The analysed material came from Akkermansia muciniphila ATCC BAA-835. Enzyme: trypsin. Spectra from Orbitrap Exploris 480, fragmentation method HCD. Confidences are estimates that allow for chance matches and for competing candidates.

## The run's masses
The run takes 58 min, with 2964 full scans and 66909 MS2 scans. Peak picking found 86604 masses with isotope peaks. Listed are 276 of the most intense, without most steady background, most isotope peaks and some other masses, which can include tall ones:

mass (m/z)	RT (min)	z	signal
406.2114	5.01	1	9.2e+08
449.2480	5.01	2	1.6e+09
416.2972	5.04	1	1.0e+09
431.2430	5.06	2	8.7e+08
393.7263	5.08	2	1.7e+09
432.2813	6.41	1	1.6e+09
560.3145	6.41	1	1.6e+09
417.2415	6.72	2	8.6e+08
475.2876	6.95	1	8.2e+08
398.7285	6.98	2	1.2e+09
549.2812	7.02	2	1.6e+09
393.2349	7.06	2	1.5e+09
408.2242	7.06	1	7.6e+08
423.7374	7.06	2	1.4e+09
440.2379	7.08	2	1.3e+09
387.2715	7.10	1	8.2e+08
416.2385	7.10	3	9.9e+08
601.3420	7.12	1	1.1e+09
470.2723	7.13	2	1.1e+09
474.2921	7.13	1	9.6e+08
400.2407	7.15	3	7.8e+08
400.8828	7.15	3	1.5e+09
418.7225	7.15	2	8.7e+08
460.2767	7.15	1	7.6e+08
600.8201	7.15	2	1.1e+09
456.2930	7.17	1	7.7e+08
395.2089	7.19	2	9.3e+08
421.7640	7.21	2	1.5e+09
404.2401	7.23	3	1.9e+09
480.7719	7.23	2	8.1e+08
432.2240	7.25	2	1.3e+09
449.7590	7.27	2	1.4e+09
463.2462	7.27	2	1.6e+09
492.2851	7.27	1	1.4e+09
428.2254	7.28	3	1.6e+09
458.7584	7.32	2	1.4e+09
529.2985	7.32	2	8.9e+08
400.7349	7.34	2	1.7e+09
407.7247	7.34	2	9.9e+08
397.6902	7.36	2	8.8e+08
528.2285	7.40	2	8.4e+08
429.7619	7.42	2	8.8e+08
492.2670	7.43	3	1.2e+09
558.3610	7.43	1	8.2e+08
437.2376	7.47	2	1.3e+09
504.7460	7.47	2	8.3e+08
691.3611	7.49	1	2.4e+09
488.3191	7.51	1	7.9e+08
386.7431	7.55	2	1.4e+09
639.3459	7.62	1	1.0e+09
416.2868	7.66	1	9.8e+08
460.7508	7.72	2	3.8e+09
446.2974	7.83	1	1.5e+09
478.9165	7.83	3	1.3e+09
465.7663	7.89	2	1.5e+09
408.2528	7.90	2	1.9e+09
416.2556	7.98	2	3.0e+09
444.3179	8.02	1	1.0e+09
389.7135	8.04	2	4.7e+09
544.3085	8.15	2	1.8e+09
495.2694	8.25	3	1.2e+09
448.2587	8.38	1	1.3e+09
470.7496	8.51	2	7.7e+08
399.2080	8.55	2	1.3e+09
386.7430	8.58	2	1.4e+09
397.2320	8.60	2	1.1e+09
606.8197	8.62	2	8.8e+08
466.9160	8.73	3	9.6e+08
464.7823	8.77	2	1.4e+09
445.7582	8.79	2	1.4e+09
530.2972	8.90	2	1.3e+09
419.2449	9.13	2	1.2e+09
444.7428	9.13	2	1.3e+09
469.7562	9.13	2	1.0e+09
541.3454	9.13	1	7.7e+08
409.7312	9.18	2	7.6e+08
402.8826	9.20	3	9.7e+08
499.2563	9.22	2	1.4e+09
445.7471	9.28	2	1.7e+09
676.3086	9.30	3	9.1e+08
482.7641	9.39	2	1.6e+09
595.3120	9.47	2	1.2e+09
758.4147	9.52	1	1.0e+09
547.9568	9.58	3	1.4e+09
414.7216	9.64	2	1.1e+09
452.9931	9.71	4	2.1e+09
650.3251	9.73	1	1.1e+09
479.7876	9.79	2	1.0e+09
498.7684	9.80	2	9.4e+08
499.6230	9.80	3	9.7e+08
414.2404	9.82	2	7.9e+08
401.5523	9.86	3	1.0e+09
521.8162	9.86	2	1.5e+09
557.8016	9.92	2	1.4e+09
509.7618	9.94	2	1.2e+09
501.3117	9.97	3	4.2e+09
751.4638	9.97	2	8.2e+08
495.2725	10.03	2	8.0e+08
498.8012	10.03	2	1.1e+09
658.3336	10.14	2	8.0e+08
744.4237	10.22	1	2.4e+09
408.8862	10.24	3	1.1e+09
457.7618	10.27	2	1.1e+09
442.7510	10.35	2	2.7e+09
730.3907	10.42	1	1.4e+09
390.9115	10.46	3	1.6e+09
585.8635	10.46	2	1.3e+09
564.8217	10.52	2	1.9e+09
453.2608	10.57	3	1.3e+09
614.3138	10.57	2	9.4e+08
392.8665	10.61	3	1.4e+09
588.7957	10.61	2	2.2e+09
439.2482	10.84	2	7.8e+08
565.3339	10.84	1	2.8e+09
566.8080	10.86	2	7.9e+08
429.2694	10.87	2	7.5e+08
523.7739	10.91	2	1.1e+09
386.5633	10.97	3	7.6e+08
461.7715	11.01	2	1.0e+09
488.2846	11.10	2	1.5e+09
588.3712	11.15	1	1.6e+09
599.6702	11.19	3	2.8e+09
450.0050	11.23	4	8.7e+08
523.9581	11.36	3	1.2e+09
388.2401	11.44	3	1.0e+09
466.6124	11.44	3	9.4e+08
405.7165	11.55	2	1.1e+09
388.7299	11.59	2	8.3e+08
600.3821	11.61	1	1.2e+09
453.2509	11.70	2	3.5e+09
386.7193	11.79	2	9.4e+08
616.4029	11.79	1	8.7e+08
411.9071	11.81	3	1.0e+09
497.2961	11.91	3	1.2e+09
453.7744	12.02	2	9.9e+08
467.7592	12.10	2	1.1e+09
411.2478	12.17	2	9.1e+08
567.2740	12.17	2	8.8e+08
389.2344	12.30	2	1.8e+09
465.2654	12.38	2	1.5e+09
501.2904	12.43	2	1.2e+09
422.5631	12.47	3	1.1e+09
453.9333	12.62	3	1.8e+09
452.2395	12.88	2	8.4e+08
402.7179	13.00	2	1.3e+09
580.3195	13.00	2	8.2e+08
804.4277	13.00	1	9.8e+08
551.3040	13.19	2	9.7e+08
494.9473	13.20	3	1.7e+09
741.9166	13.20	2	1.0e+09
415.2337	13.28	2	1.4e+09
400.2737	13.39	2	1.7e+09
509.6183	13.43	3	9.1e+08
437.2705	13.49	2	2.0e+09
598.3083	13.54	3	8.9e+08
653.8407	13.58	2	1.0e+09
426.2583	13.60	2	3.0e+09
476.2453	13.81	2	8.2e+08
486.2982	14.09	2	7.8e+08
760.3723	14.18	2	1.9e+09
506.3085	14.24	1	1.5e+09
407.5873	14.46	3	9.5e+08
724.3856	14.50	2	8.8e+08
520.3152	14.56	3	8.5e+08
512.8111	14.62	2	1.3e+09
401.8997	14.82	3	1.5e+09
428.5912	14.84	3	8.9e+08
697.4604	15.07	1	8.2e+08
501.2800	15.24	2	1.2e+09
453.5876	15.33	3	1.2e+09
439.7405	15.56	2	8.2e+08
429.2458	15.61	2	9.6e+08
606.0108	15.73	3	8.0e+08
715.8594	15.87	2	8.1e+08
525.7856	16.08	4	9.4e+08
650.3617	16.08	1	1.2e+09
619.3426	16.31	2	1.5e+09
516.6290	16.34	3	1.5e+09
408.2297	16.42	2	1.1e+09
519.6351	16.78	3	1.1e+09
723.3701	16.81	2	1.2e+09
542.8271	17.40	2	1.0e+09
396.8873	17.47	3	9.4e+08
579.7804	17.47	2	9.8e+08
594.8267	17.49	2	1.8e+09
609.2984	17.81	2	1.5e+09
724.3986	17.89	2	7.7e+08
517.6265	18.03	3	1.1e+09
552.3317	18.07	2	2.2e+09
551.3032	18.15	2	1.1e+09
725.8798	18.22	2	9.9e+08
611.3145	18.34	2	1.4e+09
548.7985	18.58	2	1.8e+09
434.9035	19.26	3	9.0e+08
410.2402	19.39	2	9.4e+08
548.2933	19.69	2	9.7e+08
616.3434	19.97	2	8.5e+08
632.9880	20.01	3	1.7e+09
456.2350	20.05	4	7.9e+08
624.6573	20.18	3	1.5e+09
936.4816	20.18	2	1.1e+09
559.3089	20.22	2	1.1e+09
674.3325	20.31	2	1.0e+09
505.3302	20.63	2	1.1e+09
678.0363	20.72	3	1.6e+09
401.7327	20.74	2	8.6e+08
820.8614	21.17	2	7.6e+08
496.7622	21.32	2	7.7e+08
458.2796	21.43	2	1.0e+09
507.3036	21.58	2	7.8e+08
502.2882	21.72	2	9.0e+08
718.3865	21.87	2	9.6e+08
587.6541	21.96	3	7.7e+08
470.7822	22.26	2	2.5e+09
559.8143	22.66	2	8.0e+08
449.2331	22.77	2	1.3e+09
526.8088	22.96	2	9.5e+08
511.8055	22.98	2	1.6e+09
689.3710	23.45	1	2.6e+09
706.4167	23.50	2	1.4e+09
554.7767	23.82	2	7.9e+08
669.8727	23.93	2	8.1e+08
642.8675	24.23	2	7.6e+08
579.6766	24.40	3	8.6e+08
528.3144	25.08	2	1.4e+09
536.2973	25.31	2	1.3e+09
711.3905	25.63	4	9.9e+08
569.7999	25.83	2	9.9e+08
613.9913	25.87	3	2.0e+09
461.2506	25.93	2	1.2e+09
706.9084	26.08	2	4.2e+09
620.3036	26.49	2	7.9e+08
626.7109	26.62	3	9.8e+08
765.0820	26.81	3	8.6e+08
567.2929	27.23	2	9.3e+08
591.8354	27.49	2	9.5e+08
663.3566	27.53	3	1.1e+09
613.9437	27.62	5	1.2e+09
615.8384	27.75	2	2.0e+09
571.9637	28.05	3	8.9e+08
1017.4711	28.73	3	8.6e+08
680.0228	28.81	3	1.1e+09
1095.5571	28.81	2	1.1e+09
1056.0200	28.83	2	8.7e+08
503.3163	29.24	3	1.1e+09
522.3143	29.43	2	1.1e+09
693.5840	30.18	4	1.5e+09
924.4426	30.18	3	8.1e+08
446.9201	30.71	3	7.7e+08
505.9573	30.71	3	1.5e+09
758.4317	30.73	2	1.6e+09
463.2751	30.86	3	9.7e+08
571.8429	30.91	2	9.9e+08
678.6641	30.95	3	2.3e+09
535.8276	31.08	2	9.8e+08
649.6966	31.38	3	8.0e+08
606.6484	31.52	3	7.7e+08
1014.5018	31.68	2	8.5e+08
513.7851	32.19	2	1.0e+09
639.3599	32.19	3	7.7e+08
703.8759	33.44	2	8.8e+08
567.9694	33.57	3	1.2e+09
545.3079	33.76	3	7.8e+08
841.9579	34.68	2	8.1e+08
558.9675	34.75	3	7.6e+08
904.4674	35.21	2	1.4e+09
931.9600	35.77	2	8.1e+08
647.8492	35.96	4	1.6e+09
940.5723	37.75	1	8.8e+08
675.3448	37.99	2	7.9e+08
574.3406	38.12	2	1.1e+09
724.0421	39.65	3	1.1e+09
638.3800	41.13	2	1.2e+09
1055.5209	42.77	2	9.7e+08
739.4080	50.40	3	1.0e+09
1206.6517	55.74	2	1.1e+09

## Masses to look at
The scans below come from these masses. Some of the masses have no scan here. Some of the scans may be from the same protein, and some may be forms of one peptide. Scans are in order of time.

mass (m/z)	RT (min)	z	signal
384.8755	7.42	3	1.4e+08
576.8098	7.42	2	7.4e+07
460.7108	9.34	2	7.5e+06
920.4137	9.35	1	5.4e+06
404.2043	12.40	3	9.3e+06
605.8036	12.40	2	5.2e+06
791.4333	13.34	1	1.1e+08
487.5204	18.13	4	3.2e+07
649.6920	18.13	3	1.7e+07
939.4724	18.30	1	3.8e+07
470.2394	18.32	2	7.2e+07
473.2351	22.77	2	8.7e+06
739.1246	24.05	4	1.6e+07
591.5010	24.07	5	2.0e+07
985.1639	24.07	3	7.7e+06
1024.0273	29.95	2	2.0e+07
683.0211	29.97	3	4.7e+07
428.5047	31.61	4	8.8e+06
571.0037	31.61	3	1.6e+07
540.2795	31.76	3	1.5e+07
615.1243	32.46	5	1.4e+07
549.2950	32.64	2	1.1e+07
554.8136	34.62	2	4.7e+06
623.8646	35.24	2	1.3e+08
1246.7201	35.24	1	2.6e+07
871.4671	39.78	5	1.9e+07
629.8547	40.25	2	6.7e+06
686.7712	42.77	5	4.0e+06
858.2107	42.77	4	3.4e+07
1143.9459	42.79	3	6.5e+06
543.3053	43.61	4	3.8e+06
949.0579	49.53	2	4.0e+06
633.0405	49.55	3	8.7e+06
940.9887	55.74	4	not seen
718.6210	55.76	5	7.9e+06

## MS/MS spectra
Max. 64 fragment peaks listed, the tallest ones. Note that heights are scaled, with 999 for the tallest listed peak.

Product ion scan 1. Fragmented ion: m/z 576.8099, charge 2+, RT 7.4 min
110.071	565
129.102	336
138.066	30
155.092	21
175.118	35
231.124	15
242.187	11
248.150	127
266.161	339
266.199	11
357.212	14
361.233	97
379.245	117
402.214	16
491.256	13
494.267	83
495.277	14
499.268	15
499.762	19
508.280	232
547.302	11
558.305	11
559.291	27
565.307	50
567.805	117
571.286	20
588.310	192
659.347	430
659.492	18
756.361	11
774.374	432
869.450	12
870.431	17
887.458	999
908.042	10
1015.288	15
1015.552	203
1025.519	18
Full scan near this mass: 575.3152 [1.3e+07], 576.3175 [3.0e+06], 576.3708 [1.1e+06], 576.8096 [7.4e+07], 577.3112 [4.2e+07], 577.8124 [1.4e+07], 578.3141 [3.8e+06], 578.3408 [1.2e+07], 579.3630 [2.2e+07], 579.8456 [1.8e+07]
What each peak is: y1 +R = 175.12; y5 = 491.26; y6 +P = 588.31; y7 +A = 659.35; y8 +D = 774.37; y9 +I = 887.46; y10 +K = 1015.55; y10++ = 508.28; b2 +HK = 266.16; b3 +I = 379.25; b4 +D = 494.27; b5 +A = 565.31; y6-NH3 = 571.29; y8-H2O = 756.36; y9-H2O = 869.45; y9-NH3 = 870.43; y10-NH3++ = 499.76; b2-H2O = 248.15; b3-H2O = 361.23; b5-H2O = 547.30; precursor-H2O++ = 567.81; int KI = 242.19; int KID = 357.21; imm(H) = 110.07
Matches:
1. HKIDAPSGTAR	very strong

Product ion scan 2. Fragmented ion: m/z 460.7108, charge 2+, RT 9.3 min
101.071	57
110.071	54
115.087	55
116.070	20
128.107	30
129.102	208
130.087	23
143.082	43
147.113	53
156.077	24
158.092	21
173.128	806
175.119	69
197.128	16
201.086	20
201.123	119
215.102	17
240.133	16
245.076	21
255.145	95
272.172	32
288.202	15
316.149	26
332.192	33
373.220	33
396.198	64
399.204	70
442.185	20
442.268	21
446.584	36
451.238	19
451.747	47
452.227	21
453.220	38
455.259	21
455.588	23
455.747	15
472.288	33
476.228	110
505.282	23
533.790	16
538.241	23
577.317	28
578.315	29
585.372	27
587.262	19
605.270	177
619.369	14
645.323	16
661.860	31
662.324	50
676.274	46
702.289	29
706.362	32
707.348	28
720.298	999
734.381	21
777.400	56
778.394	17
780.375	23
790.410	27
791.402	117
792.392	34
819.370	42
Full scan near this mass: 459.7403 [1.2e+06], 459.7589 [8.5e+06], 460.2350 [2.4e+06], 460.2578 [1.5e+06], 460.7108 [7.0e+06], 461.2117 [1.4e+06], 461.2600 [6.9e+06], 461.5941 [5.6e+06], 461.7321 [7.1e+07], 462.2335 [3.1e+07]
What each peak is: y1 +R = 175.12; y2 +P = 272.17; y3 +T = 373.22; y4 +C = 476.23; y5 +E = 605.27; y6 +D = 720.30; y7 +V = 819.37; b2 +TV = 201.12; b3 +D = 316.15; y1-NH3 = 158.09; y2-NH3 = 255.15; y5-H2O = 587.26; y6-H2O = 702.29; a2 = 173.13; int VD = 215.10; int DE = 245.08
Matches:
1. TVDECTPR	very strong

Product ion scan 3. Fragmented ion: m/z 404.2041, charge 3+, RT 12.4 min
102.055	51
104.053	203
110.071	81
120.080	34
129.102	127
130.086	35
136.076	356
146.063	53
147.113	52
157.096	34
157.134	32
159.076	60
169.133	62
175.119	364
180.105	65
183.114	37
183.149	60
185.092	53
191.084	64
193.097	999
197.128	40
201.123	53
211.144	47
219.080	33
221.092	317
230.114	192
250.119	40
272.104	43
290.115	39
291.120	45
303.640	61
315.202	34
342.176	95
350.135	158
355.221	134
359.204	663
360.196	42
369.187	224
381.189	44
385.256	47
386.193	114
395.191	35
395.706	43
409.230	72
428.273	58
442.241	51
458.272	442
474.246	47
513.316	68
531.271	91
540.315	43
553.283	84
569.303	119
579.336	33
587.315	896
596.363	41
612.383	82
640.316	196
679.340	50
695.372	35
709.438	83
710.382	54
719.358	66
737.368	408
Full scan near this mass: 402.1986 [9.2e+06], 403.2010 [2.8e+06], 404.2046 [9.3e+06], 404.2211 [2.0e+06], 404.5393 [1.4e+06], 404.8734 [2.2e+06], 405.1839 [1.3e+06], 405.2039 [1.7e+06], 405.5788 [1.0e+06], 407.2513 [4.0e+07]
What each peak is: y1 +R = 175.12; y3 +PH = 409.23; y5 +GS = 553.28; y6 +S = 640.32; y7 +P = 737.37; y7++ = 369.19; b2 +MS = 219.08; b3 +A = 290.12; y7-H2O = 719.36; b3-H2O = 272.10; a2 = 191.08; int SAA = 230.11; imm(M) = 104.05; imm(H) = 110.07
Matches:
1. MSAALPSGSPHR	very strong

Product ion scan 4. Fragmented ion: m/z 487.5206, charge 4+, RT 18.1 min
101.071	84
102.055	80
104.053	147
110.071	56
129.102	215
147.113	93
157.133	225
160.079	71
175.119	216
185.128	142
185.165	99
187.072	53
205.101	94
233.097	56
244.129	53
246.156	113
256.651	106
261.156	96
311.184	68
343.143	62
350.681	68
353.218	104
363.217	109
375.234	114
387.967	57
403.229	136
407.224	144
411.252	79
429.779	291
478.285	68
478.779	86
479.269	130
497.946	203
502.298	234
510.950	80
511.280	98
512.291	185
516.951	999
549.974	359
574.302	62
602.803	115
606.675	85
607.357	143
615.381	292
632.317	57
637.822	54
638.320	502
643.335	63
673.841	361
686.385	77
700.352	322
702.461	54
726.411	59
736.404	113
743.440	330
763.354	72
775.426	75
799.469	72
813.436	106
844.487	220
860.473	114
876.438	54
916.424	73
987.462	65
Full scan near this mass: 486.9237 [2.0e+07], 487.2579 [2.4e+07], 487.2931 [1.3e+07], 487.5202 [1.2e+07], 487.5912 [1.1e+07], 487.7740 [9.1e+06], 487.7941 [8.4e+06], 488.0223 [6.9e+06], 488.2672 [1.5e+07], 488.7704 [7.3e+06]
What each peak is: y1 +R = 175.12; y3 +SL = 375.23; y4 +H = 512.29; y4++ = 256.65; y5 +M = 643.34; y6 +G = 700.35; y6++ = 350.68; y7 +I = 813.44; y7++ = 407.22; y13+++ = 497.95; y14+++ +G = 516.95; y15+++ +V = 549.97; y17+++ +GL = 606.68; b2 +EG = 187.07; b14+++ = 479.27; b9-NH3 = 860.47; a1 = 102.06; int GPR = 311.18; imm(M) = 104.05; imm(H) = 110.07
Matches:
1. EGLVGPRPAKEIGMHSLR	very strong

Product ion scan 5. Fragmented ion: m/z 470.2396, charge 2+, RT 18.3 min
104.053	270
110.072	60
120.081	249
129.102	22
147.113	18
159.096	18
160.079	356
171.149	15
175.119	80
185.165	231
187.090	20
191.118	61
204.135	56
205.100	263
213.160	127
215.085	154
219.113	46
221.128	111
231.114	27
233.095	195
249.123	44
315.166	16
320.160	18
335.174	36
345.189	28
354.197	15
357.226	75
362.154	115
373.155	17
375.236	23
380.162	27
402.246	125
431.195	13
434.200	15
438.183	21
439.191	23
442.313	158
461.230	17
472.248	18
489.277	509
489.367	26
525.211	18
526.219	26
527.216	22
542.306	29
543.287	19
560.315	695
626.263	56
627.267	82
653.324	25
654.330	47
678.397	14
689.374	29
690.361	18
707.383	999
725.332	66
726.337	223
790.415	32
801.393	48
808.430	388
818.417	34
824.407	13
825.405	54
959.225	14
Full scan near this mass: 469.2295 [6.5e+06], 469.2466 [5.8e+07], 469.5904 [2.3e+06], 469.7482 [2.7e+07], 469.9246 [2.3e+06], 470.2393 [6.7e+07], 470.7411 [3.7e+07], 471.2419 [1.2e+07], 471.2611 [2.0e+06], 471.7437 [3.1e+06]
What each peak is: y1 +R = 175.12; y4 +GAV = 402.25; y5 +S = 489.28; y6 +A = 560.32; y7 +F = 707.38; y7++ = 354.20; y8 +T = 808.43; b2 +MT = 233.10; b3 +F = 380.16; y5-NH3 = 472.25; y6-H2O = 542.31; y6-NH3 = 543.29; y7-H2O = 689.37; y7-NH3 = 690.36; y7-H2O++ = 345.19; y8-H2O = 790.42; b2-H2O = 215.09; b3-H2O = 362.15; a2 = 205.10; precursor-H2O++ = 461.23; int FA-CO = 191.12; int FA = 219.11; int TF-CO = 221.13; int TF-H2O = 231.11; int TF = 249.12; int SGAV = 315.17; int TFA = 320.16; imm(M) = 104.05; imm(F) = 120.08
Matches:
1. MTFASGAVR	very strong
Probably mixed in: IVVTSCMGK, 2+, precursor 469.25. Ions: y1 = 147.11; y2 = 204.14; b2 = 213.16; y3 = 335.17; y4 = 438.18; y5 = 525.21; y6 = 626.26; y7 = 725.33

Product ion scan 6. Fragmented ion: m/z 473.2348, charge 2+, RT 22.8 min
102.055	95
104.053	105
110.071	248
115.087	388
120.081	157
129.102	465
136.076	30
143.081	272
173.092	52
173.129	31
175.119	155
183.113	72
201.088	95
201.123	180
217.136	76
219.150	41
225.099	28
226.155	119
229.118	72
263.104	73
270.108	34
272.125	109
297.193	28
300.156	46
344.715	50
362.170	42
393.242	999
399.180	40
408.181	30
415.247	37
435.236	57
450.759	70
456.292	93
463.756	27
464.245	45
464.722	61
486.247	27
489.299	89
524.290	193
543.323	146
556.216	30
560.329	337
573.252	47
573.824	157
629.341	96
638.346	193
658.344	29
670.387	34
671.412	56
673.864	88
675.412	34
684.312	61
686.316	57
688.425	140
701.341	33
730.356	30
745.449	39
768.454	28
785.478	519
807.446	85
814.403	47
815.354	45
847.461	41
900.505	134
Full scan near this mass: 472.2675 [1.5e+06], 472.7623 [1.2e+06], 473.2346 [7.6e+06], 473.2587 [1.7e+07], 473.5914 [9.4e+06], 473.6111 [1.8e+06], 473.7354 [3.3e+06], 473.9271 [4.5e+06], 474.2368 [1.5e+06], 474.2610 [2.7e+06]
What each peak is: no ion series assigned
Matches: unassigned
A peptide near this m/z would explain some peaks: AAEVFDPKAWKR, 3+, precursor 473.26. Ions: b2 = 143.08; y1 = 175.12; b3 = 272.13; y4 = 560.33; y5 = 688.43; y6 = 785.48; y7 = 900.51

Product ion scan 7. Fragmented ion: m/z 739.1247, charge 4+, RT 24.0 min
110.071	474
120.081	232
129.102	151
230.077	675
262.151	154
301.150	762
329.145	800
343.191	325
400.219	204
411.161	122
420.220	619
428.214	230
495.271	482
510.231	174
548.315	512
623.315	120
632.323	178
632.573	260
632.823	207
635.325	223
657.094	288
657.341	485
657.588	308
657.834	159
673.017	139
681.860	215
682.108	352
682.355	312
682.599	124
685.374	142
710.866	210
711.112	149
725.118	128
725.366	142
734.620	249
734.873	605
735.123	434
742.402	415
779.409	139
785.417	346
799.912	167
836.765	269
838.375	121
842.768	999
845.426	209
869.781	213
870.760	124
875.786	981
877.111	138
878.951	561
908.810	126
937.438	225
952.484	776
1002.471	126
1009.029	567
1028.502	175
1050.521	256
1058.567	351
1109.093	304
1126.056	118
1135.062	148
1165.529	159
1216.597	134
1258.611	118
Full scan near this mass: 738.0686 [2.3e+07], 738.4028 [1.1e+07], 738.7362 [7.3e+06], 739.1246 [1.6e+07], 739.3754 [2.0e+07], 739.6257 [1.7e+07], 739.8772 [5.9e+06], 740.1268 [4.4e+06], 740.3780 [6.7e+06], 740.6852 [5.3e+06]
What each peak is: y2 +SR = 262.15; y4 +AS = 420.22; y5 +K = 548.32; y6 +H = 685.37; y6++ = 343.19; y13++ = 742.40; y13+++ = 495.27; y14++ +D = 799.91; y16++ +AS = 878.95; y17++ +F = 952.48; y17+++ = 635.33; y18++ +I = 1009.03; y18+++ = 673.02; y19++ +V = 1058.57; y20++ +T = 1109.09; y21+++ +H = 785.42; y23+++ +GD = 842.77; y24+++ +V = 875.79; y25+++ +V = 908.81; y25++++ = 681.86; b3 +GGD = 230.08; b4 +V = 329.15; b5 +V = 428.21; b9 = 838.38; b10 +V = 937.44; b11 +I = 1050.52; b22++ = 1135.06; b24+++ +HK = 845.43; b22-H2O++ = 1126.06; a4 = 301.15; a5 = 400.22; precursor-H2O++++ = 734.62; precursor-NH3++++ = 734.87; int GDHT = 411.16; imm(H) = 110.07; imm(F) = 120.08; y25++++ M+1 = 682.11; y25++++ M+2 = 682.36; precursor-NH3++++ M+1 = 735.12
Matches:
1. GGDVVGDHTVIFASDGERLELTHKASSR	very strong

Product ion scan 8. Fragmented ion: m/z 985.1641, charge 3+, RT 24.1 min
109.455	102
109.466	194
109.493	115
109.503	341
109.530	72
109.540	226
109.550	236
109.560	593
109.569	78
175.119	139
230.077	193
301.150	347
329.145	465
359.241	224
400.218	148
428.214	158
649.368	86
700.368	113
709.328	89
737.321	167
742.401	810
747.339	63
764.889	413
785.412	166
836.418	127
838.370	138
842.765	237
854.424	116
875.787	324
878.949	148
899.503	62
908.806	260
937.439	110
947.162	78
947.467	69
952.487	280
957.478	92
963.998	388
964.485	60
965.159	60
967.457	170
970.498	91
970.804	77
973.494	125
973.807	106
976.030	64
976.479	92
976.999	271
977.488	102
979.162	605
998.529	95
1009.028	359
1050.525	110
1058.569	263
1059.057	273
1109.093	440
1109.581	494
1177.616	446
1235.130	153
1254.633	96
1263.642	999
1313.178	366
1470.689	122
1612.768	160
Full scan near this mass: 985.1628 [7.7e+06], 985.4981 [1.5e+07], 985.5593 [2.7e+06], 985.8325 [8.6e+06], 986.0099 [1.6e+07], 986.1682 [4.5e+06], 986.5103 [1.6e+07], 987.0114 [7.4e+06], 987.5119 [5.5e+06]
The same neutral mass as scan 7, in a different charge state and at about the same time. Shared peaks include scan 7's b11, y13++, y16++, y17++, y18++, y19++, y20++ and y25+++.
What each peak is: y1 +R = 175.12; y8 = 899.50; y11++ +RLE = 649.37; y13++ +GE = 742.40; y16++ +ASD = 878.95; y17++ +F = 952.49; y18++ +I = 1009.03; y19++ +V = 1058.57; y20++ +T = 1109.09; y21++ +H = 1177.62; y22++ +D = 1235.13; y23++ +G = 1263.64; y24++ +V = 1313.18; y25+++ +V = 908.81; b3 +GGD = 230.08; b4 +V = 329.15; b5 +V = 428.21; b8 +GDH = 737.32; b9 +T = 838.37; b10 +V = 937.44; b11 +I = 1050.53; b15 = 1470.69; y23-H2O++ = 1254.63; a4 = 301.15; a5 = 400.22; a8 = 709.33; precursor-H2O+++ = 979.16
Matches:
1. GGDVVGDHTVIFASDGERLELTHKASSR	very strong

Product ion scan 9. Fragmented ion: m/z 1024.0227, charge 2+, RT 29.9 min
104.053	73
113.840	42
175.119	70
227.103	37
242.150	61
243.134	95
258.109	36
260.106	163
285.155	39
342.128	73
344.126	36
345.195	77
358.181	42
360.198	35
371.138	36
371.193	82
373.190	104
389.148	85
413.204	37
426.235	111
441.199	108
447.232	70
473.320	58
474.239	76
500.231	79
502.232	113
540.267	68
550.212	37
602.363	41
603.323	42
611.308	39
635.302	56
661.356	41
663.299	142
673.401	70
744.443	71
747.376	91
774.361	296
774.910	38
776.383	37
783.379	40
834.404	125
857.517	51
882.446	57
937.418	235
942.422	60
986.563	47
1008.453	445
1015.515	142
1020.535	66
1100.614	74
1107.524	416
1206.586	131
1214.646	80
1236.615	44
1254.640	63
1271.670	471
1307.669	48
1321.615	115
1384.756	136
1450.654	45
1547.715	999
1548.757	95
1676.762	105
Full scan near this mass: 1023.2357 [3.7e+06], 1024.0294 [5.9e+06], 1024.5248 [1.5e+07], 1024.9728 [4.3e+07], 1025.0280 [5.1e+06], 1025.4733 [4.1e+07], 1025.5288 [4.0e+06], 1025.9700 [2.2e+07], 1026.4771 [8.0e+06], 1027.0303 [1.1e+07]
What each peak is: y1 +R = 175.12; y4 +AVK = 473.32; y5 +E = 602.36; y6 +A = 673.40; y7 +A = 744.44; y8 +L = 857.52; y9 +E = 986.56; y10 +N = 1100.61; y11 +N = 1214.65; y12 +G = 1271.67; y13 +I = 1384.76; b3 +GAI = 242.15; b4 +E = 371.19; b5 +E = 500.23; b6 +Y = 663.30; b7 +I = 776.38; y12-NH3 = 1254.64; a6 = 635.30; precursor-NH3++ = 1015.52; int IGN = 285.16
Matches:
1. GAIEEYIGNNELAAEAVKR	very strong
Probably mixed in: AGMLEPEDVVACSGSGVSGAGR, 2+, precursor 1024.97. Ions: b3 = 260.11; y4 = 360.20; b4 = 373.19; y5 = 447.23; b5 = 502.23; y7 = 603.32; y9 = 747.38; y10 = 834.40; y11 = 937.42; b9 = 942.42; y12 = 1008.45; y13 = 1107.52; y14 = 1206.59; y15 = 1321.62; y16 = 1450.65; y17 = 1547.72; y18 = 1676.76

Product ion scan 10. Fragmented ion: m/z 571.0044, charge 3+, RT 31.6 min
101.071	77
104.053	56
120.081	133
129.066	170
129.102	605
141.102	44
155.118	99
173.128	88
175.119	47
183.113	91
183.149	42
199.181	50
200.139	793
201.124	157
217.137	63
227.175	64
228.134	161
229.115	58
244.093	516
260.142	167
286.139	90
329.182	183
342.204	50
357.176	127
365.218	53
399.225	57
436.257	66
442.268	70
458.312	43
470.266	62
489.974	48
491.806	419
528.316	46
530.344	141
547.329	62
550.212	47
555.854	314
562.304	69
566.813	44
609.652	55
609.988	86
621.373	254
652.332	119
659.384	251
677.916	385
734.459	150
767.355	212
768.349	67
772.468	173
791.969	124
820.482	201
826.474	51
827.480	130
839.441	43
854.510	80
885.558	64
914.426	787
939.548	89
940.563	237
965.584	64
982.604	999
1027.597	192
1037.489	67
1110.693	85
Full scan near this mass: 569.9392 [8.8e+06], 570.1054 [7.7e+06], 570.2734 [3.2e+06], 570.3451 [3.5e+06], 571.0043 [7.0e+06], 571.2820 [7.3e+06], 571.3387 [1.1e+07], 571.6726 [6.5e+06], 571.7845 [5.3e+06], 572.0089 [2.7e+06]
What each peak is: y4 = 530.34; y5 +E = 659.38; y6 +L = 772.47; y7 +L = 885.56; y8 +P = 982.60; y8++ = 491.81; y9 +K = 1110.69; y9++ = 555.85; y10++ +M = 621.37; y11++ +L = 677.92; y12++ +L = 734.46; y12+++ = 489.97; y13++ +D = 791.97; y13+++ = 528.32; y14++ +G = 820.48; b2 +AG = 129.07; b3 +D = 244.09; b4 +L = 357.18; b5 +L = 470.27; y1-H2O = 129.10; y3-NH3++ = 200.14; y8-NH3 = 965.58; a2 = 101.07; a4 = 329.18; a5 = 442.27; int LL-CO = 199.18; int LL = 227.18; int NL = 228.13; int MK = 260.14; int GDL = 286.14; int DLL = 342.20; int GDLL = 399.23; imm(M) = 104.05
Matches:
1. AGDLLMKPLLENLRK	very strong

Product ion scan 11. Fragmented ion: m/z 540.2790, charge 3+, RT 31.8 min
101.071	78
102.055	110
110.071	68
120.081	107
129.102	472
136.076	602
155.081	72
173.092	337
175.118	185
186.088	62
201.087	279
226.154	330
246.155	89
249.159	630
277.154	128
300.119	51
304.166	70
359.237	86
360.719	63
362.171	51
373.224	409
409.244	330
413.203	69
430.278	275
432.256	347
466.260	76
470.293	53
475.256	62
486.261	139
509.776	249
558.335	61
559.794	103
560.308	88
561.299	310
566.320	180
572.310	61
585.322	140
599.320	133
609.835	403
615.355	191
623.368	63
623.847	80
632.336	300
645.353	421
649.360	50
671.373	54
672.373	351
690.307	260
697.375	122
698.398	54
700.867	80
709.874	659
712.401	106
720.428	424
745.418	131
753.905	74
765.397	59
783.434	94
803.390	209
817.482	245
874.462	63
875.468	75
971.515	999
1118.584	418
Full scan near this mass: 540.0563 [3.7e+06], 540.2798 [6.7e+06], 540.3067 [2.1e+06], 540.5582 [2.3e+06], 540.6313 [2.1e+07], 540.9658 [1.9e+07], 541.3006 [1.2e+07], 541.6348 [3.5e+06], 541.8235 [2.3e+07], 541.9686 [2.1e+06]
What each peak is: y1 +R = 175.12; y2 +A = 246.16; y8++ = 466.26; y9++ +S = 509.78; y10++ +I = 566.32; y11++ +S = 609.84; y12++ +A = 645.35; y13++ +E = 709.87; b2 +AE = 201.09; y5-NH3 = 599.32; y13-H2O++ = 700.87; a2 = 173.09; imm(E) = 102.06
Matches:
1. AEEASISALMDRVAR	very strong
Probably mixed in: IYPKFPELAEGLSR, 3+, precursor 540.63. Ions: b2 = 277.15; y4 = 432.26; y5 = 561.30; y6 = 632.34; y7 = 745.42; y8 = 874.46; b7 = 875.47; y9 = 971.52; y10 = 1118.58

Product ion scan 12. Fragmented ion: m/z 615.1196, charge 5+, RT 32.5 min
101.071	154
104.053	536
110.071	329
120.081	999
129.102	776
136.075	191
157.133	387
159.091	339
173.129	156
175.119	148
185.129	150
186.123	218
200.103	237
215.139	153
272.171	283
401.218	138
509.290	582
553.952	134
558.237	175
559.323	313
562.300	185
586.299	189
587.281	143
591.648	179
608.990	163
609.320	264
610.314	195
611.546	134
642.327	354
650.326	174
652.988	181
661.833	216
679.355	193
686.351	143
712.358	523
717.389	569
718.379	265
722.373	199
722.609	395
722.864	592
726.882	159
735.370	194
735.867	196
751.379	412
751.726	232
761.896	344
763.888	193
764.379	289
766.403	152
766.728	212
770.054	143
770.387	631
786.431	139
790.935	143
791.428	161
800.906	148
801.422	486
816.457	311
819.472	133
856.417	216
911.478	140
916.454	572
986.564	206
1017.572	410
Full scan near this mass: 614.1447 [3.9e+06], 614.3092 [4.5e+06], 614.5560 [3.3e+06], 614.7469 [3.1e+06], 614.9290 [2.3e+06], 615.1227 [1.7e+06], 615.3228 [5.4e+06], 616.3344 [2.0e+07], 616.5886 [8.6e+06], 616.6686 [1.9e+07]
What each peak is: y1 +R = 175.12; y12++ = 661.83; y13++ +T = 712.36; y14++ +V = 761.90; y15+++ +H = 553.95; y16+++ +I = 591.65; b2 +AL = 185.13; b11++ = 650.33; b13-H2O++ = 766.40; a2 = 157.13; imm(M) = 104.05; imm(H) = 110.07; imm(F) = 120.08; imm(Y) = 136.08
Matches:
1. ALFEHIRYPGDIHVTGSVGIFNMEGRR	strong

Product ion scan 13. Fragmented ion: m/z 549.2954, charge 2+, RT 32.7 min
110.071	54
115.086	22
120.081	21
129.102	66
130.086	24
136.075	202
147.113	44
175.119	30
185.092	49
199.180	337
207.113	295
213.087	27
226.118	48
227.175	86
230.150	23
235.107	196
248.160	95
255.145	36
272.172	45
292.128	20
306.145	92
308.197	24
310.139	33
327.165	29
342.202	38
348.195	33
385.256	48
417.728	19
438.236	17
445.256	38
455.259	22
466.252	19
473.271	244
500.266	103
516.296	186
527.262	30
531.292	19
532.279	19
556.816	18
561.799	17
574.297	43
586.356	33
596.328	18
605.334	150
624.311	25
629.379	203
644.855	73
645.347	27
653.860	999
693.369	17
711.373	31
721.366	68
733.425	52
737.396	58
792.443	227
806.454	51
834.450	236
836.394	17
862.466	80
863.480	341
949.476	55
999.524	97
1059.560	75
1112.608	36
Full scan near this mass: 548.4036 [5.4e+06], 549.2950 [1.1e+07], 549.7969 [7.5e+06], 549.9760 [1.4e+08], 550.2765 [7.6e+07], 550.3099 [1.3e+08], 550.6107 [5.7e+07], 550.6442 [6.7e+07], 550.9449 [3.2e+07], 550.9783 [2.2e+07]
What each peak is: y1 +R = 175.12; y2 +P = 272.17; y3 +L = 385.26; y4 +M = 516.30; y5 +L = 629.38; y6 +Y = 792.44; y7 +A = 863.48; b2 +AY = 235.11; b3 +A = 306.15; y2-NH3 = 255.15; a2 = 207.11; imm(Y) = 136.08
Matches:
1. AYAYLMLPR	very strong
Probably mixed in: LLDPPLHEFLPQTK, 3+, precursor 549.97. Ions: y1 = 147.11; b2 = 227.18; y2 = 248.16; b3 = 342.20; y4 = 473.27; y5 = 586.36; y6 = 733.43; y7 = 862.47; y8 = 999.52; y9 = 1112.61

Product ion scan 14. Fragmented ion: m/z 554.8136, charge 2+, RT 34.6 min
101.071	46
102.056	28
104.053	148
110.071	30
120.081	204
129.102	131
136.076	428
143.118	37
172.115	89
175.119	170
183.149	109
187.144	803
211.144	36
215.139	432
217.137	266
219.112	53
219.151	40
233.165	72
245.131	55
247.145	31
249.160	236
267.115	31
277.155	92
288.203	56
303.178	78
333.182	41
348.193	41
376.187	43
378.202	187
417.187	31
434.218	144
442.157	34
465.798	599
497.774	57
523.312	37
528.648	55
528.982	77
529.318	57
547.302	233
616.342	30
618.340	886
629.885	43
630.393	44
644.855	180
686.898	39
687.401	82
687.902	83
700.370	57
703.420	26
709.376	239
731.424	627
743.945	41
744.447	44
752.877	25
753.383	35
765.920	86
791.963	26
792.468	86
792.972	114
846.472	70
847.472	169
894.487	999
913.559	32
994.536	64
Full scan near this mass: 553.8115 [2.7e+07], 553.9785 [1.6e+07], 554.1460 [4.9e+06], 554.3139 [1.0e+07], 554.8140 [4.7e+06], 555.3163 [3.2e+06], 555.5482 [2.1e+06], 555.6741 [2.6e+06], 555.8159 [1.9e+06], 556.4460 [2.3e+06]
What each peak is: y1 +R = 175.12; y3 +GA = 303.18; y4 +M = 434.22; y5 +L = 547.30; y6 +A = 618.34; y7 +I = 731.42; y8 +Y = 894.49; b2 +TL = 215.14; b3 +Y = 378.20; y4-NH3 = 417.19; a2 = 187.14; int LM-CO = 217.14; int LM = 245.13; int LY-CO = 249.16; int LY = 277.16; int YIA = 348.19; imm(M) = 104.05; imm(Y) = 136.08
Matches:
1. TLYIALMGAR	very strong

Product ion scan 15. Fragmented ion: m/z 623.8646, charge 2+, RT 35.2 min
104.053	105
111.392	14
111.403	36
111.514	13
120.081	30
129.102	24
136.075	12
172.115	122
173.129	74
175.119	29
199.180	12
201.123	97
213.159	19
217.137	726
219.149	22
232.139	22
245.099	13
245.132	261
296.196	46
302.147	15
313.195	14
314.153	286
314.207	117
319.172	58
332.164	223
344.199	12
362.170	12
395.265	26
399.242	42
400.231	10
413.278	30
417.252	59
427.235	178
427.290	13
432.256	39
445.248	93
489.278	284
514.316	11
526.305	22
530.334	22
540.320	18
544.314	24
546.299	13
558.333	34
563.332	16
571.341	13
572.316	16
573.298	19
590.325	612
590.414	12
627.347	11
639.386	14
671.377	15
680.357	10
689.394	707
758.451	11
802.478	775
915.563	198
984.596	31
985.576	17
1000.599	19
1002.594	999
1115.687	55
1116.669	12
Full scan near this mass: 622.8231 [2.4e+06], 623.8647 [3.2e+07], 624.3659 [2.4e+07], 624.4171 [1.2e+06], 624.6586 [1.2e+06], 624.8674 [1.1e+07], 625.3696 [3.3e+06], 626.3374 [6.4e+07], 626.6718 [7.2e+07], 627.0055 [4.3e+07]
What each peak is: y1 +R = 175.12; y2 +G = 232.14; y3 +S = 319.17; y4 +I = 432.26; y5 +G = 489.28; y6 +T = 590.33; y7 +V = 689.39; y8 +L = 802.48; y9 +I = 915.56; y10 +S = 1002.59; y11 +I = 1115.69; b2 +MI = 245.13; b3 +S = 332.16; b4 +I = 445.25; b5 +L = 558.33; b7 +VT = 758.45; y3-NH3 = 302.15; y6-H2O = 572.32; y6-NH3 = 573.30; y7-H2O = 671.38; y10-NH3 = 985.58; b3-H2O = 314.15; b4-H2O = 427.24; b5-H2O = 540.32; b6-H2O = 639.39; a2 = 217.14; a4 = 417.25; a5 = 530.33; int IS-CO = 173.13; int IS = 201.12; int LV = 213.16; int ISI-H2O = 296.20; int ISI = 314.21; int SILV = 413.28; int ISIL = 427.29; imm(M) = 104.05
Matches:
1. MISILVTGISGR	very strong

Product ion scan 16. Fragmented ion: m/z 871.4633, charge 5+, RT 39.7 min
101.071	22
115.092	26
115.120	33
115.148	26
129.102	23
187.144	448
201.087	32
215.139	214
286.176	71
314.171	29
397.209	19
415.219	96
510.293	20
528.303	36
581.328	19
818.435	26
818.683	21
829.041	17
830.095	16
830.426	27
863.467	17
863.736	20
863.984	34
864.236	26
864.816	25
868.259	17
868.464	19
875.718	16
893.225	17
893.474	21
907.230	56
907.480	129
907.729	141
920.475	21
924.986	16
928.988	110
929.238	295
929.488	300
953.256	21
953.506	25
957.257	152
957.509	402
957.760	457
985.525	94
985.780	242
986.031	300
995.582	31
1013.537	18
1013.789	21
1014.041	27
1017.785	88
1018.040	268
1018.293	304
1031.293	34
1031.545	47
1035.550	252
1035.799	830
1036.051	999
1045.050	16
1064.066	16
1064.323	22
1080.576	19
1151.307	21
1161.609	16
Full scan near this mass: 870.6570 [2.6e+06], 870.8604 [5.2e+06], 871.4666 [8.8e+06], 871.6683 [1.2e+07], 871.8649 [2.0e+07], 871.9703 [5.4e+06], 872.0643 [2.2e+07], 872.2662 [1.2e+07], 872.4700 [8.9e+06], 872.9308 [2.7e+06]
What each peak is: y24+++ = 864.82; b2 +TL = 215.14; b3 +A = 286.18; b4 +E = 415.22; b5 +I = 528.30; b4-H2O = 397.21; b5-H2O = 510.29; a2 = 187.14
Matches:
1. TLAEILSGAIDRNYEDSVVFGREGLVGPRPAKEIGMHSLR	weak

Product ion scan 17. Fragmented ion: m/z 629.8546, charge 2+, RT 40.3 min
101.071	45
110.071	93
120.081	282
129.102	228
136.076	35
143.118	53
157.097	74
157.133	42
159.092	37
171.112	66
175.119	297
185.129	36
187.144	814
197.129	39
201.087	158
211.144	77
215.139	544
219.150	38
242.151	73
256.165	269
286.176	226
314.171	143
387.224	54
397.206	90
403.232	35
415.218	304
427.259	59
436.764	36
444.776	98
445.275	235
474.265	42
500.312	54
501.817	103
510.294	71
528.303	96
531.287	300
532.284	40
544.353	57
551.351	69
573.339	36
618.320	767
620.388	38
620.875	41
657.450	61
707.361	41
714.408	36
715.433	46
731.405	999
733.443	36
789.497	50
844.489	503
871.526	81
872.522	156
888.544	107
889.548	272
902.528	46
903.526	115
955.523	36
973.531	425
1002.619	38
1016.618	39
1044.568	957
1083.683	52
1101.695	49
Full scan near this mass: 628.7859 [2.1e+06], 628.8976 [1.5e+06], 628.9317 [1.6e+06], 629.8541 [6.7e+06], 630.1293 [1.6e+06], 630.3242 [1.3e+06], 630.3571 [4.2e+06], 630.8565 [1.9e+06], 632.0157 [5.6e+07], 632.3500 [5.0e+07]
What each peak is: y1 +R = 175.12; y3 +ID = 403.23; y4 +A = 474.27; y5 +G = 531.29; y6 +S = 618.32; y7 +L = 731.41; y8 +I = 844.49; y9 +E = 973.53; y10 +A = 1044.57; b2 +TL = 215.14; b3 +A = 286.18; b4 +E = 415.22; b5 +I = 528.30; y9-H2O = 955.52; b2-H2O = 197.13; b4-H2O = 397.21; b5-H2O = 510.29; a2 = 187.14; a4 = 387.22; int LA-CO = 157.13; int LA = 185.13; int AE = 201.09; int GAI = 242.15; int LAE = 314.17; int LAEI = 427.26
Matches:
1. TLAEILSGAIDR	very strong

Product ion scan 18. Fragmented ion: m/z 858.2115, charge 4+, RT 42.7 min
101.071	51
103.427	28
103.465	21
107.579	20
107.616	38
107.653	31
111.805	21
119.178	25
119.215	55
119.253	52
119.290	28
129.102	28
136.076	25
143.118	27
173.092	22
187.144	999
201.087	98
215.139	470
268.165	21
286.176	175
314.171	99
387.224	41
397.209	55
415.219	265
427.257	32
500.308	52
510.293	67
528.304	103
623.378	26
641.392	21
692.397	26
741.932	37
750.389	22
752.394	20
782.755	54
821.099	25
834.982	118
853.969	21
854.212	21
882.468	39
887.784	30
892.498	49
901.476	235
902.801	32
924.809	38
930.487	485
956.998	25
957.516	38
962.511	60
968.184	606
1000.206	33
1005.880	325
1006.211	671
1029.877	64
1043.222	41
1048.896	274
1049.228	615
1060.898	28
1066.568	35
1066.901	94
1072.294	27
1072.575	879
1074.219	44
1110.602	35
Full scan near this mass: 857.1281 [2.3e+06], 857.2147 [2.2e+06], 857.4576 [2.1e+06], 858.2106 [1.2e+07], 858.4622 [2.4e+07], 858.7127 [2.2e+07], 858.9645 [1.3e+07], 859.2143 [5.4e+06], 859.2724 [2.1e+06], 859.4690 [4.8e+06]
Against scan 17, this peptide measures about 2171.12 Da heavier. Recurring here: that scan's b2, b3, b4 and b5.
What each peak is: y13++ = 692.40; y14++ +V = 741.93; y16++ +SV = 834.98; y17++ +D = 892.50; y18++ +E = 957.00; y21+++ +RNY = 782.76; y22+++ +D = 821.10; y24+++ +AI = 882.47; y25+++ +G = 901.48; y26+++ +S = 930.49; y27+++ +L = 968.18; y28+++ +I = 1005.88; y29+++ +E = 1048.90; y30+++ +A = 1072.58; b2 +TL = 215.14; b3 +A = 286.18; b4 +E = 415.22; b5 +I = 528.30; b6 +L = 641.39; b25+++ = 902.80; y1-H2O = 129.10; b3-H2O = 268.17; b4-H2O = 397.21; b5-H2O = 510.29; b6-H2O = 623.38; b11-H2O = 1066.57; b14-H2O++ = 750.39; a2 = 187.14; a4 = 387.22; a5 = 500.31; int AE-CO = 173.09; int AE = 201.09; int LAE = 314.17; int LAEI = 427.26; imm(Y) = 136.08; y28+++ M+1 = 1006.21; y29+++ M+1 = 1049.23
Matches:
1. TLAEILSGAIDRNYEDSVVFGREGLVGPRPAK	strong

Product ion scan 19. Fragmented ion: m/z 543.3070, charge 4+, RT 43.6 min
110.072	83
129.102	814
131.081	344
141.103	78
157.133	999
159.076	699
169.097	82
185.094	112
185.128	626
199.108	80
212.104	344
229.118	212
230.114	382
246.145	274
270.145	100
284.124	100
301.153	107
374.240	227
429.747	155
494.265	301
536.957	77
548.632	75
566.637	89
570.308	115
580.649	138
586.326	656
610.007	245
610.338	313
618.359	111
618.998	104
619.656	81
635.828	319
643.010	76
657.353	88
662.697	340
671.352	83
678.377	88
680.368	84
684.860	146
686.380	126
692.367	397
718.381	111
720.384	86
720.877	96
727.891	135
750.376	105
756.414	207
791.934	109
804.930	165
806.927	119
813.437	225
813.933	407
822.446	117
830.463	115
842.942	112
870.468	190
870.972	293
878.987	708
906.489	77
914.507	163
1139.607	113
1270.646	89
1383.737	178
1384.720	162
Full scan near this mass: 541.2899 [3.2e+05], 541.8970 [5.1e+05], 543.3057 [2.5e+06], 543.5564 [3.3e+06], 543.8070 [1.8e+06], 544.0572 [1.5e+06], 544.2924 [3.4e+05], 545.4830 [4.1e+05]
What each peak is: y2 +NI = 246.15; y3 +K = 374.24; y5 +ML = 618.36; y14++ = 830.46; y15++ +P = 878.99; y15+++ = 586.33; y16++ +A = 914.51; y16+++ = 610.01; y18+++ +SA = 662.70; y19+++ +A = 686.38; b2 +LA = 185.13; b19+++ = 680.37; y2-NH3 = 229.12; y15-NH3++ = 870.47; a2 = 157.13; int ASA-H2O = 212.10; int ASA = 230.11; int PAD = 284.12; int ASAA = 301.15; y16+++ M+1 = 610.34; y15-NH3++ M+1 = 870.97
Matches:
1. LASAAPADKLRETLDMLKNI	strong

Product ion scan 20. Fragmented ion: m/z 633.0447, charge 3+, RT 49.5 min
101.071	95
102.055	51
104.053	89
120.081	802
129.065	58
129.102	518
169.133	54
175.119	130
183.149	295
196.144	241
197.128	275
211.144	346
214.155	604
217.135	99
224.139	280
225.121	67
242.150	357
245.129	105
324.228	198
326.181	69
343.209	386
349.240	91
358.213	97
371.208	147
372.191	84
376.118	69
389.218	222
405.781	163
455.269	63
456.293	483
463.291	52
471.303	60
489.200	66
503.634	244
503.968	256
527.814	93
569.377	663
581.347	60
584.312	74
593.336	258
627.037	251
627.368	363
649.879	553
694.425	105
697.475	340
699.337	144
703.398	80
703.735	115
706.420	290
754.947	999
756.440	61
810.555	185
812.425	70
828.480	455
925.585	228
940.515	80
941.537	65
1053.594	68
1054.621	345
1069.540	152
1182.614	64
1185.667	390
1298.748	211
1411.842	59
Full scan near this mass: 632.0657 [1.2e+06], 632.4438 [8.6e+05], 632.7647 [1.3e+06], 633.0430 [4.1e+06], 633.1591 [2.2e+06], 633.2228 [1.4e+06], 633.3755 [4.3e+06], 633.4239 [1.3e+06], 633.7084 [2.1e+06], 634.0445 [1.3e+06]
What each peak is: y1 +R = 175.12; y3 +PA = 343.21; y4 +L = 456.29; y5 +I = 569.38; y6 +K = 697.48; y6++ = 349.24; y7 +L = 810.56; y7++ = 405.78; y8 +D = 925.59; y8++ = 463.29; y9 +E = 1054.62; y9++ = 527.81; y10 +M = 1185.67; y10++ = 593.34; y11 +L = 1298.75; y11++ = 649.88; y12 +L = 1411.84; y12++ = 706.42; y13++ +P = 754.95; y13+++ = 503.63; y14++ +F = 828.48; b2 +QL = 242.15; b3 +F = 389.22; y3-NH3 = 326.18; b2-H2O = 224.14; b2-NH3 = 225.12; b3-H2O = 371.21; b3-NH3 = 372.19; b5-H2O = 581.35; b6-H2O = 694.43; b9-H2O = 1069.54; b10-H2O = 1182.61; a1 = 101.07; a2 = 214.16; precursor-H2O+++ = 627.04; precursor-NH3+++ = 627.37; int PL-CO = 183.15; int PL = 211.14; int FP-CO = 217.14; int FP = 245.13; int PLL = 324.23; int LFP = 358.21; int MED = 376.12; int PLLM = 455.27; int LMED = 489.20; int PLLME = 584.31; int PLLMED = 699.34; imm(E) = 102.06; imm(M) = 104.05; imm(F) = 120.08; y13+++ M+1 = 503.97
Matches:
1. QLFPLLMEDLKILPAR	strong

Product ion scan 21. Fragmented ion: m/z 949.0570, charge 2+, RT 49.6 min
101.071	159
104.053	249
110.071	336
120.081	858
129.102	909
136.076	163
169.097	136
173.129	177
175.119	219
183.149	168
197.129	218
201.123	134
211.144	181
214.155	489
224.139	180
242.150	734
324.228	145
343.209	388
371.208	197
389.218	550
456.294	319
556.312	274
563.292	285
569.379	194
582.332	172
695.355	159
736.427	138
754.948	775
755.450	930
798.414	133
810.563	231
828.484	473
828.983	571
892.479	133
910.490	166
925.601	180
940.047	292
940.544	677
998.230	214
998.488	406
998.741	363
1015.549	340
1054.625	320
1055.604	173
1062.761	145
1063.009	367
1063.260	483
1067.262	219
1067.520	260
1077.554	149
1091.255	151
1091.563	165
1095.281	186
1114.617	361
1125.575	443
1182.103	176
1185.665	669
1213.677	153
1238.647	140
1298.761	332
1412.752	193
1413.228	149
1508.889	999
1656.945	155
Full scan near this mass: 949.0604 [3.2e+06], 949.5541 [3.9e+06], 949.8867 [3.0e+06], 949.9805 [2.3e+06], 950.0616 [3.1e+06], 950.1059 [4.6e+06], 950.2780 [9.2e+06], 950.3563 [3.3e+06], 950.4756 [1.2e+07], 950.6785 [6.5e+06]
Same neutral mass as scan 20, at another charge and at about the same time. Recurring here: scan 20's y4, y5, y7, y9, y10, y11, y13++ and y14++.
What each peak is: y1 +R = 175.12; y3 +PA = 343.21; y4 +L = 456.29; y5 +I = 569.38; y7 +LK = 810.56; y9 +ED = 1054.63; y10 +M = 1185.67; y11 +L = 1298.76; y13 +PL = 1508.89; y13++ = 754.95; y14++ +F = 828.48; b2 +QL = 242.15; b3 +F = 389.22; b2-H2O = 224.14; b3-H2O = 371.21; b5-NH3 = 582.33; a1 = 101.07; a2 = 214.16; precursor-H2O++ = 940.05; precursor-NH3++ = 940.54; int PA = 169.10; int PL-CO = 183.15; int PL = 211.14; int PLL = 324.23; imm(M) = 104.05; imm(F) = 120.08; y13++ M+1 = 755.45; y14++ M+1 = 828.98
Matches:
1. QLFPLLMEDLKILPAR	very strong

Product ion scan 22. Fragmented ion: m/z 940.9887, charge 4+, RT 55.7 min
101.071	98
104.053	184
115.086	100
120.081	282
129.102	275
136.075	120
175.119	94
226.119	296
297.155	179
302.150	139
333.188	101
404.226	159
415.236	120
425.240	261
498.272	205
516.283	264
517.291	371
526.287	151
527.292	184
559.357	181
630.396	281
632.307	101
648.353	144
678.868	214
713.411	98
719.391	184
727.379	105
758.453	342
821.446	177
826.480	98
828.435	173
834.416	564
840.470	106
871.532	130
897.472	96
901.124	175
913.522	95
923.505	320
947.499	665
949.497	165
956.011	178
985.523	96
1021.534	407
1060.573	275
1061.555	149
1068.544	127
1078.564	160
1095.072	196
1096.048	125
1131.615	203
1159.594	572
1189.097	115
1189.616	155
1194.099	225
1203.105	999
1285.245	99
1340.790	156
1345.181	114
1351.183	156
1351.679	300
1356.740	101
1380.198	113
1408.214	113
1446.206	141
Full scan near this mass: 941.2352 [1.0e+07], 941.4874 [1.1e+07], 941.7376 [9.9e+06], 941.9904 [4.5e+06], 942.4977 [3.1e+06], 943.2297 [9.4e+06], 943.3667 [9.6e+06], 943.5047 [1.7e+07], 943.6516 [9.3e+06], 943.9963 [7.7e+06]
What each peak is: y1 +R = 175.12; y3 +SA = 333.19; y4 +A = 404.23; y6 +MI = 648.35; y7 +A = 719.39; y8 +D = 834.42; y9 +I = 947.50; y10 +I = 1060.57; y11 +A = 1131.62; y13 +PQ = 1356.74; y13++ = 678.87; b16++ = 821.45; b19++ +PTA = 956.01; b20++ +M = 1021.53; b21++ +F = 1095.07; b22++ +E = 1159.59; b23++ +S = 1203.11; b26++ +PQA = 1351.18; b26+++ = 901.12; b11-NH3 = 1068.54; b23-H2O++ = 1194.10; int PQ = 226.12; int PQA = 297.16; imm(Q) = 101.07; imm(M) = 104.05; imm(F) = 120.08; b26++ M+1 = 1351.68
Matches:
1. MGVTAGDRILATADRIPTAMFESPQAIIDAMIASAR	strong

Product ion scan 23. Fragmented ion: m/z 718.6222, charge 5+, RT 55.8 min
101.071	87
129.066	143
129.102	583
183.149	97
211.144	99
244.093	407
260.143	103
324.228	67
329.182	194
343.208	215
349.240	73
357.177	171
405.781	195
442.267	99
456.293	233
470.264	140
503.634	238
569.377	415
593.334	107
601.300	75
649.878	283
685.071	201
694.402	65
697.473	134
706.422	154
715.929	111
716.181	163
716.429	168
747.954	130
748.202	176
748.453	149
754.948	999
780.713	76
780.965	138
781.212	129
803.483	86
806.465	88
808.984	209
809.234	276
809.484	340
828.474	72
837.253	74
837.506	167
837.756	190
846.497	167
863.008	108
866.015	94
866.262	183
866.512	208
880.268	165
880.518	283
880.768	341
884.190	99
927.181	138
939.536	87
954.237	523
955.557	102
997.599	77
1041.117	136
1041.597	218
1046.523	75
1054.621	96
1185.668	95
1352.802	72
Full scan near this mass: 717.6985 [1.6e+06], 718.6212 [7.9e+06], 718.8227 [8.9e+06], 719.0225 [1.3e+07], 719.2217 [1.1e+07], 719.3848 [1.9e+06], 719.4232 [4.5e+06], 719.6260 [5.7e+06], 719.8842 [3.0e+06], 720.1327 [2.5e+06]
Against scan 20, this peptide measures about 1691.96 Da heavier. The peaks in common include that scan's y9, y10, y10++, y11++, y12++, y13++, y13+++ and y14++.
What each peak is: y3 +PAR = 343.21; y4 +L = 456.29; y5 +I = 569.38; y6 +K = 697.47; y6++ = 349.24; y7++ +L = 405.78; y9 +ED = 1054.62; y10 +M = 1185.67; y10++ = 593.33; y11++ +L = 649.88; y12++ +L = 706.42; y13++ +P = 754.95; y13+++ = 503.63; y14++ +F = 828.47; y20+++ = 803.48; y21+++ +E = 846.50; y22+++ +L = 884.19; y24+++ +PL = 954.24; b2 +AG = 129.07; b3 +D = 244.09; b4 +L = 357.18; b5 +L = 470.26; b6 +M = 601.30; b9 +KPL = 939.54; b18+++ = 694.40; b24+++ = 927.18; a2 = 101.07; a4 = 329.18; a5 = 442.27; int PL-CO = 183.15; int PL = 211.14; int MK = 260.14; int PLL = 324.23
Matches:
1. AGDLLMKPLLENLRKQLFPLLMEDLKILPAR	very strong

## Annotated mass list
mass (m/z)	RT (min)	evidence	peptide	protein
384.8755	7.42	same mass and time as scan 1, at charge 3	HKIDAPSGTAR	dapB
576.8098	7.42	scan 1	HKIDAPSGTAR	dapB
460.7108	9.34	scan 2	TVDECTPR	ROK family protein (B2UR35)
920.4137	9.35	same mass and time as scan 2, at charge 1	TVDECTPR	ROK family protein (B2UR35)
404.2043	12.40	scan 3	MSAALPSGSPHR	Glycosyl transferase group 1 (B2UPL9)
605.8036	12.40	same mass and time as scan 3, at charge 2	MSAALPSGSPHR	Glycosyl transferase group 1 (B2UPL9)
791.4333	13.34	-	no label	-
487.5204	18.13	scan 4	EGLVGPRPAKEIGMHSLR	dapB
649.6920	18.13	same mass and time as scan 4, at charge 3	EGLVGPRPAKEIGMHSLR	dapB
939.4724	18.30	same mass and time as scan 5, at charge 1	MTFASGAVR	dapB
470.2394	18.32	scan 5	MTFASGAVR	dapB
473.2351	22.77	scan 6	no label	-
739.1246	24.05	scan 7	GGDVVGDHTVIFASDGERLELTHKASSR	dapB
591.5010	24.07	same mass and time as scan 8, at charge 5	GGDVVGDHTVIFASDGERLELTHKASSR	dapB
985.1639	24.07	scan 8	GGDVVGDHTVIFASDGERLELTHKASSR	dapB
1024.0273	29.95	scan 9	GAIEEYIGNNELAAEAVKR	ROK family protein (B2UR35)
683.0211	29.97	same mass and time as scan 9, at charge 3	GAIEEYIGNNELAAEAVKR	ROK family protein (B2UR35)
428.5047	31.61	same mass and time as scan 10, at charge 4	AGDLLMKPLLENLRK	ROK family protein (B2UR35)
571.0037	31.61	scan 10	AGDLLMKPLLENLRK	ROK family protein (B2UR35)
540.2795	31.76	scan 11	AEEASISALMDRVAR	mfd
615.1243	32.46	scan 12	ALFEHIRYPGDIHVTGSVGIFNMEGRR	Glycosyl transferase group 1 (B2UPL9)
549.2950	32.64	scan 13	AYAYLMLPR	mfd
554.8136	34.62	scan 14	TLYIALMGAR	mfd
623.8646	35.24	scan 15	MISILVTGISGR	dapB
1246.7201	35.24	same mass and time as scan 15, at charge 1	MISILVTGISGR	dapB
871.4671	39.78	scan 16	TLAEILSGAIDRNYEDSVVFGREGLVGPRPAKEIGMHSLR (uncertain)	dapB, if the peptide is right
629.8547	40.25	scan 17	TLAEILSGAIDR	dapB
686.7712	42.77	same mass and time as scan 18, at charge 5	TLAEILSGAIDRNYEDSVVFGREGLVGPRPAK	dapB
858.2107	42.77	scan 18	TLAEILSGAIDRNYEDSVVFGREGLVGPRPAK	dapB
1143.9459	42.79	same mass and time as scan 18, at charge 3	TLAEILSGAIDRNYEDSVVFGREGLVGPRPAK	dapB
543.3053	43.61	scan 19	LASAAPADKLRETLDMLKNI	mfd
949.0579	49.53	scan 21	QLFPLLMEDLKILPAR	ROK family protein (B2UR35)
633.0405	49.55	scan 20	QLFPLLMEDLKILPAR	ROK family protein (B2UR35)
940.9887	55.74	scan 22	MGVTAGDRILATADRIPTAMFESPQAIIDAMIASAR	ROK family protein (B2UR35)
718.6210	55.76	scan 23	AGDLLMKPLLENLRKQLFPLLMEDLKILPAR	ROK family protein (B2UR35)

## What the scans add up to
- Scans 1, 4, 5, 7, 8, 15, 17 and 18: 7 peptides of 4-hydroxy-tetrahydrodipicolinate reductase (dapB, B2UMF1). These scans cover residues 1-12 and 135-222 of its 246 residues. Scan 16 may belong here too.
- Scans 2, 9, 10, 20, 21, 22 and 23: 6 peptides of ROK family protein (Amuc_1094, B2UR35). These scans cover residues 20-55, 182-200, 209-216 and 265-295 of its 332 residues.
- Scans 3 and 12: 2 peptides of Glycosyl transferase group 1 (Amuc_2088, B2UPL9). These scans cover residues 138-176 of its 347 residues.
- Scans 11, 13, 14 and 19: 4 peptides of Transcription-repair-coupling factor (mfd, A0AAX0WQL0). These scans cover residues 2-16, 686-695, 834-842 and 1039-1058 of its 1058 residues.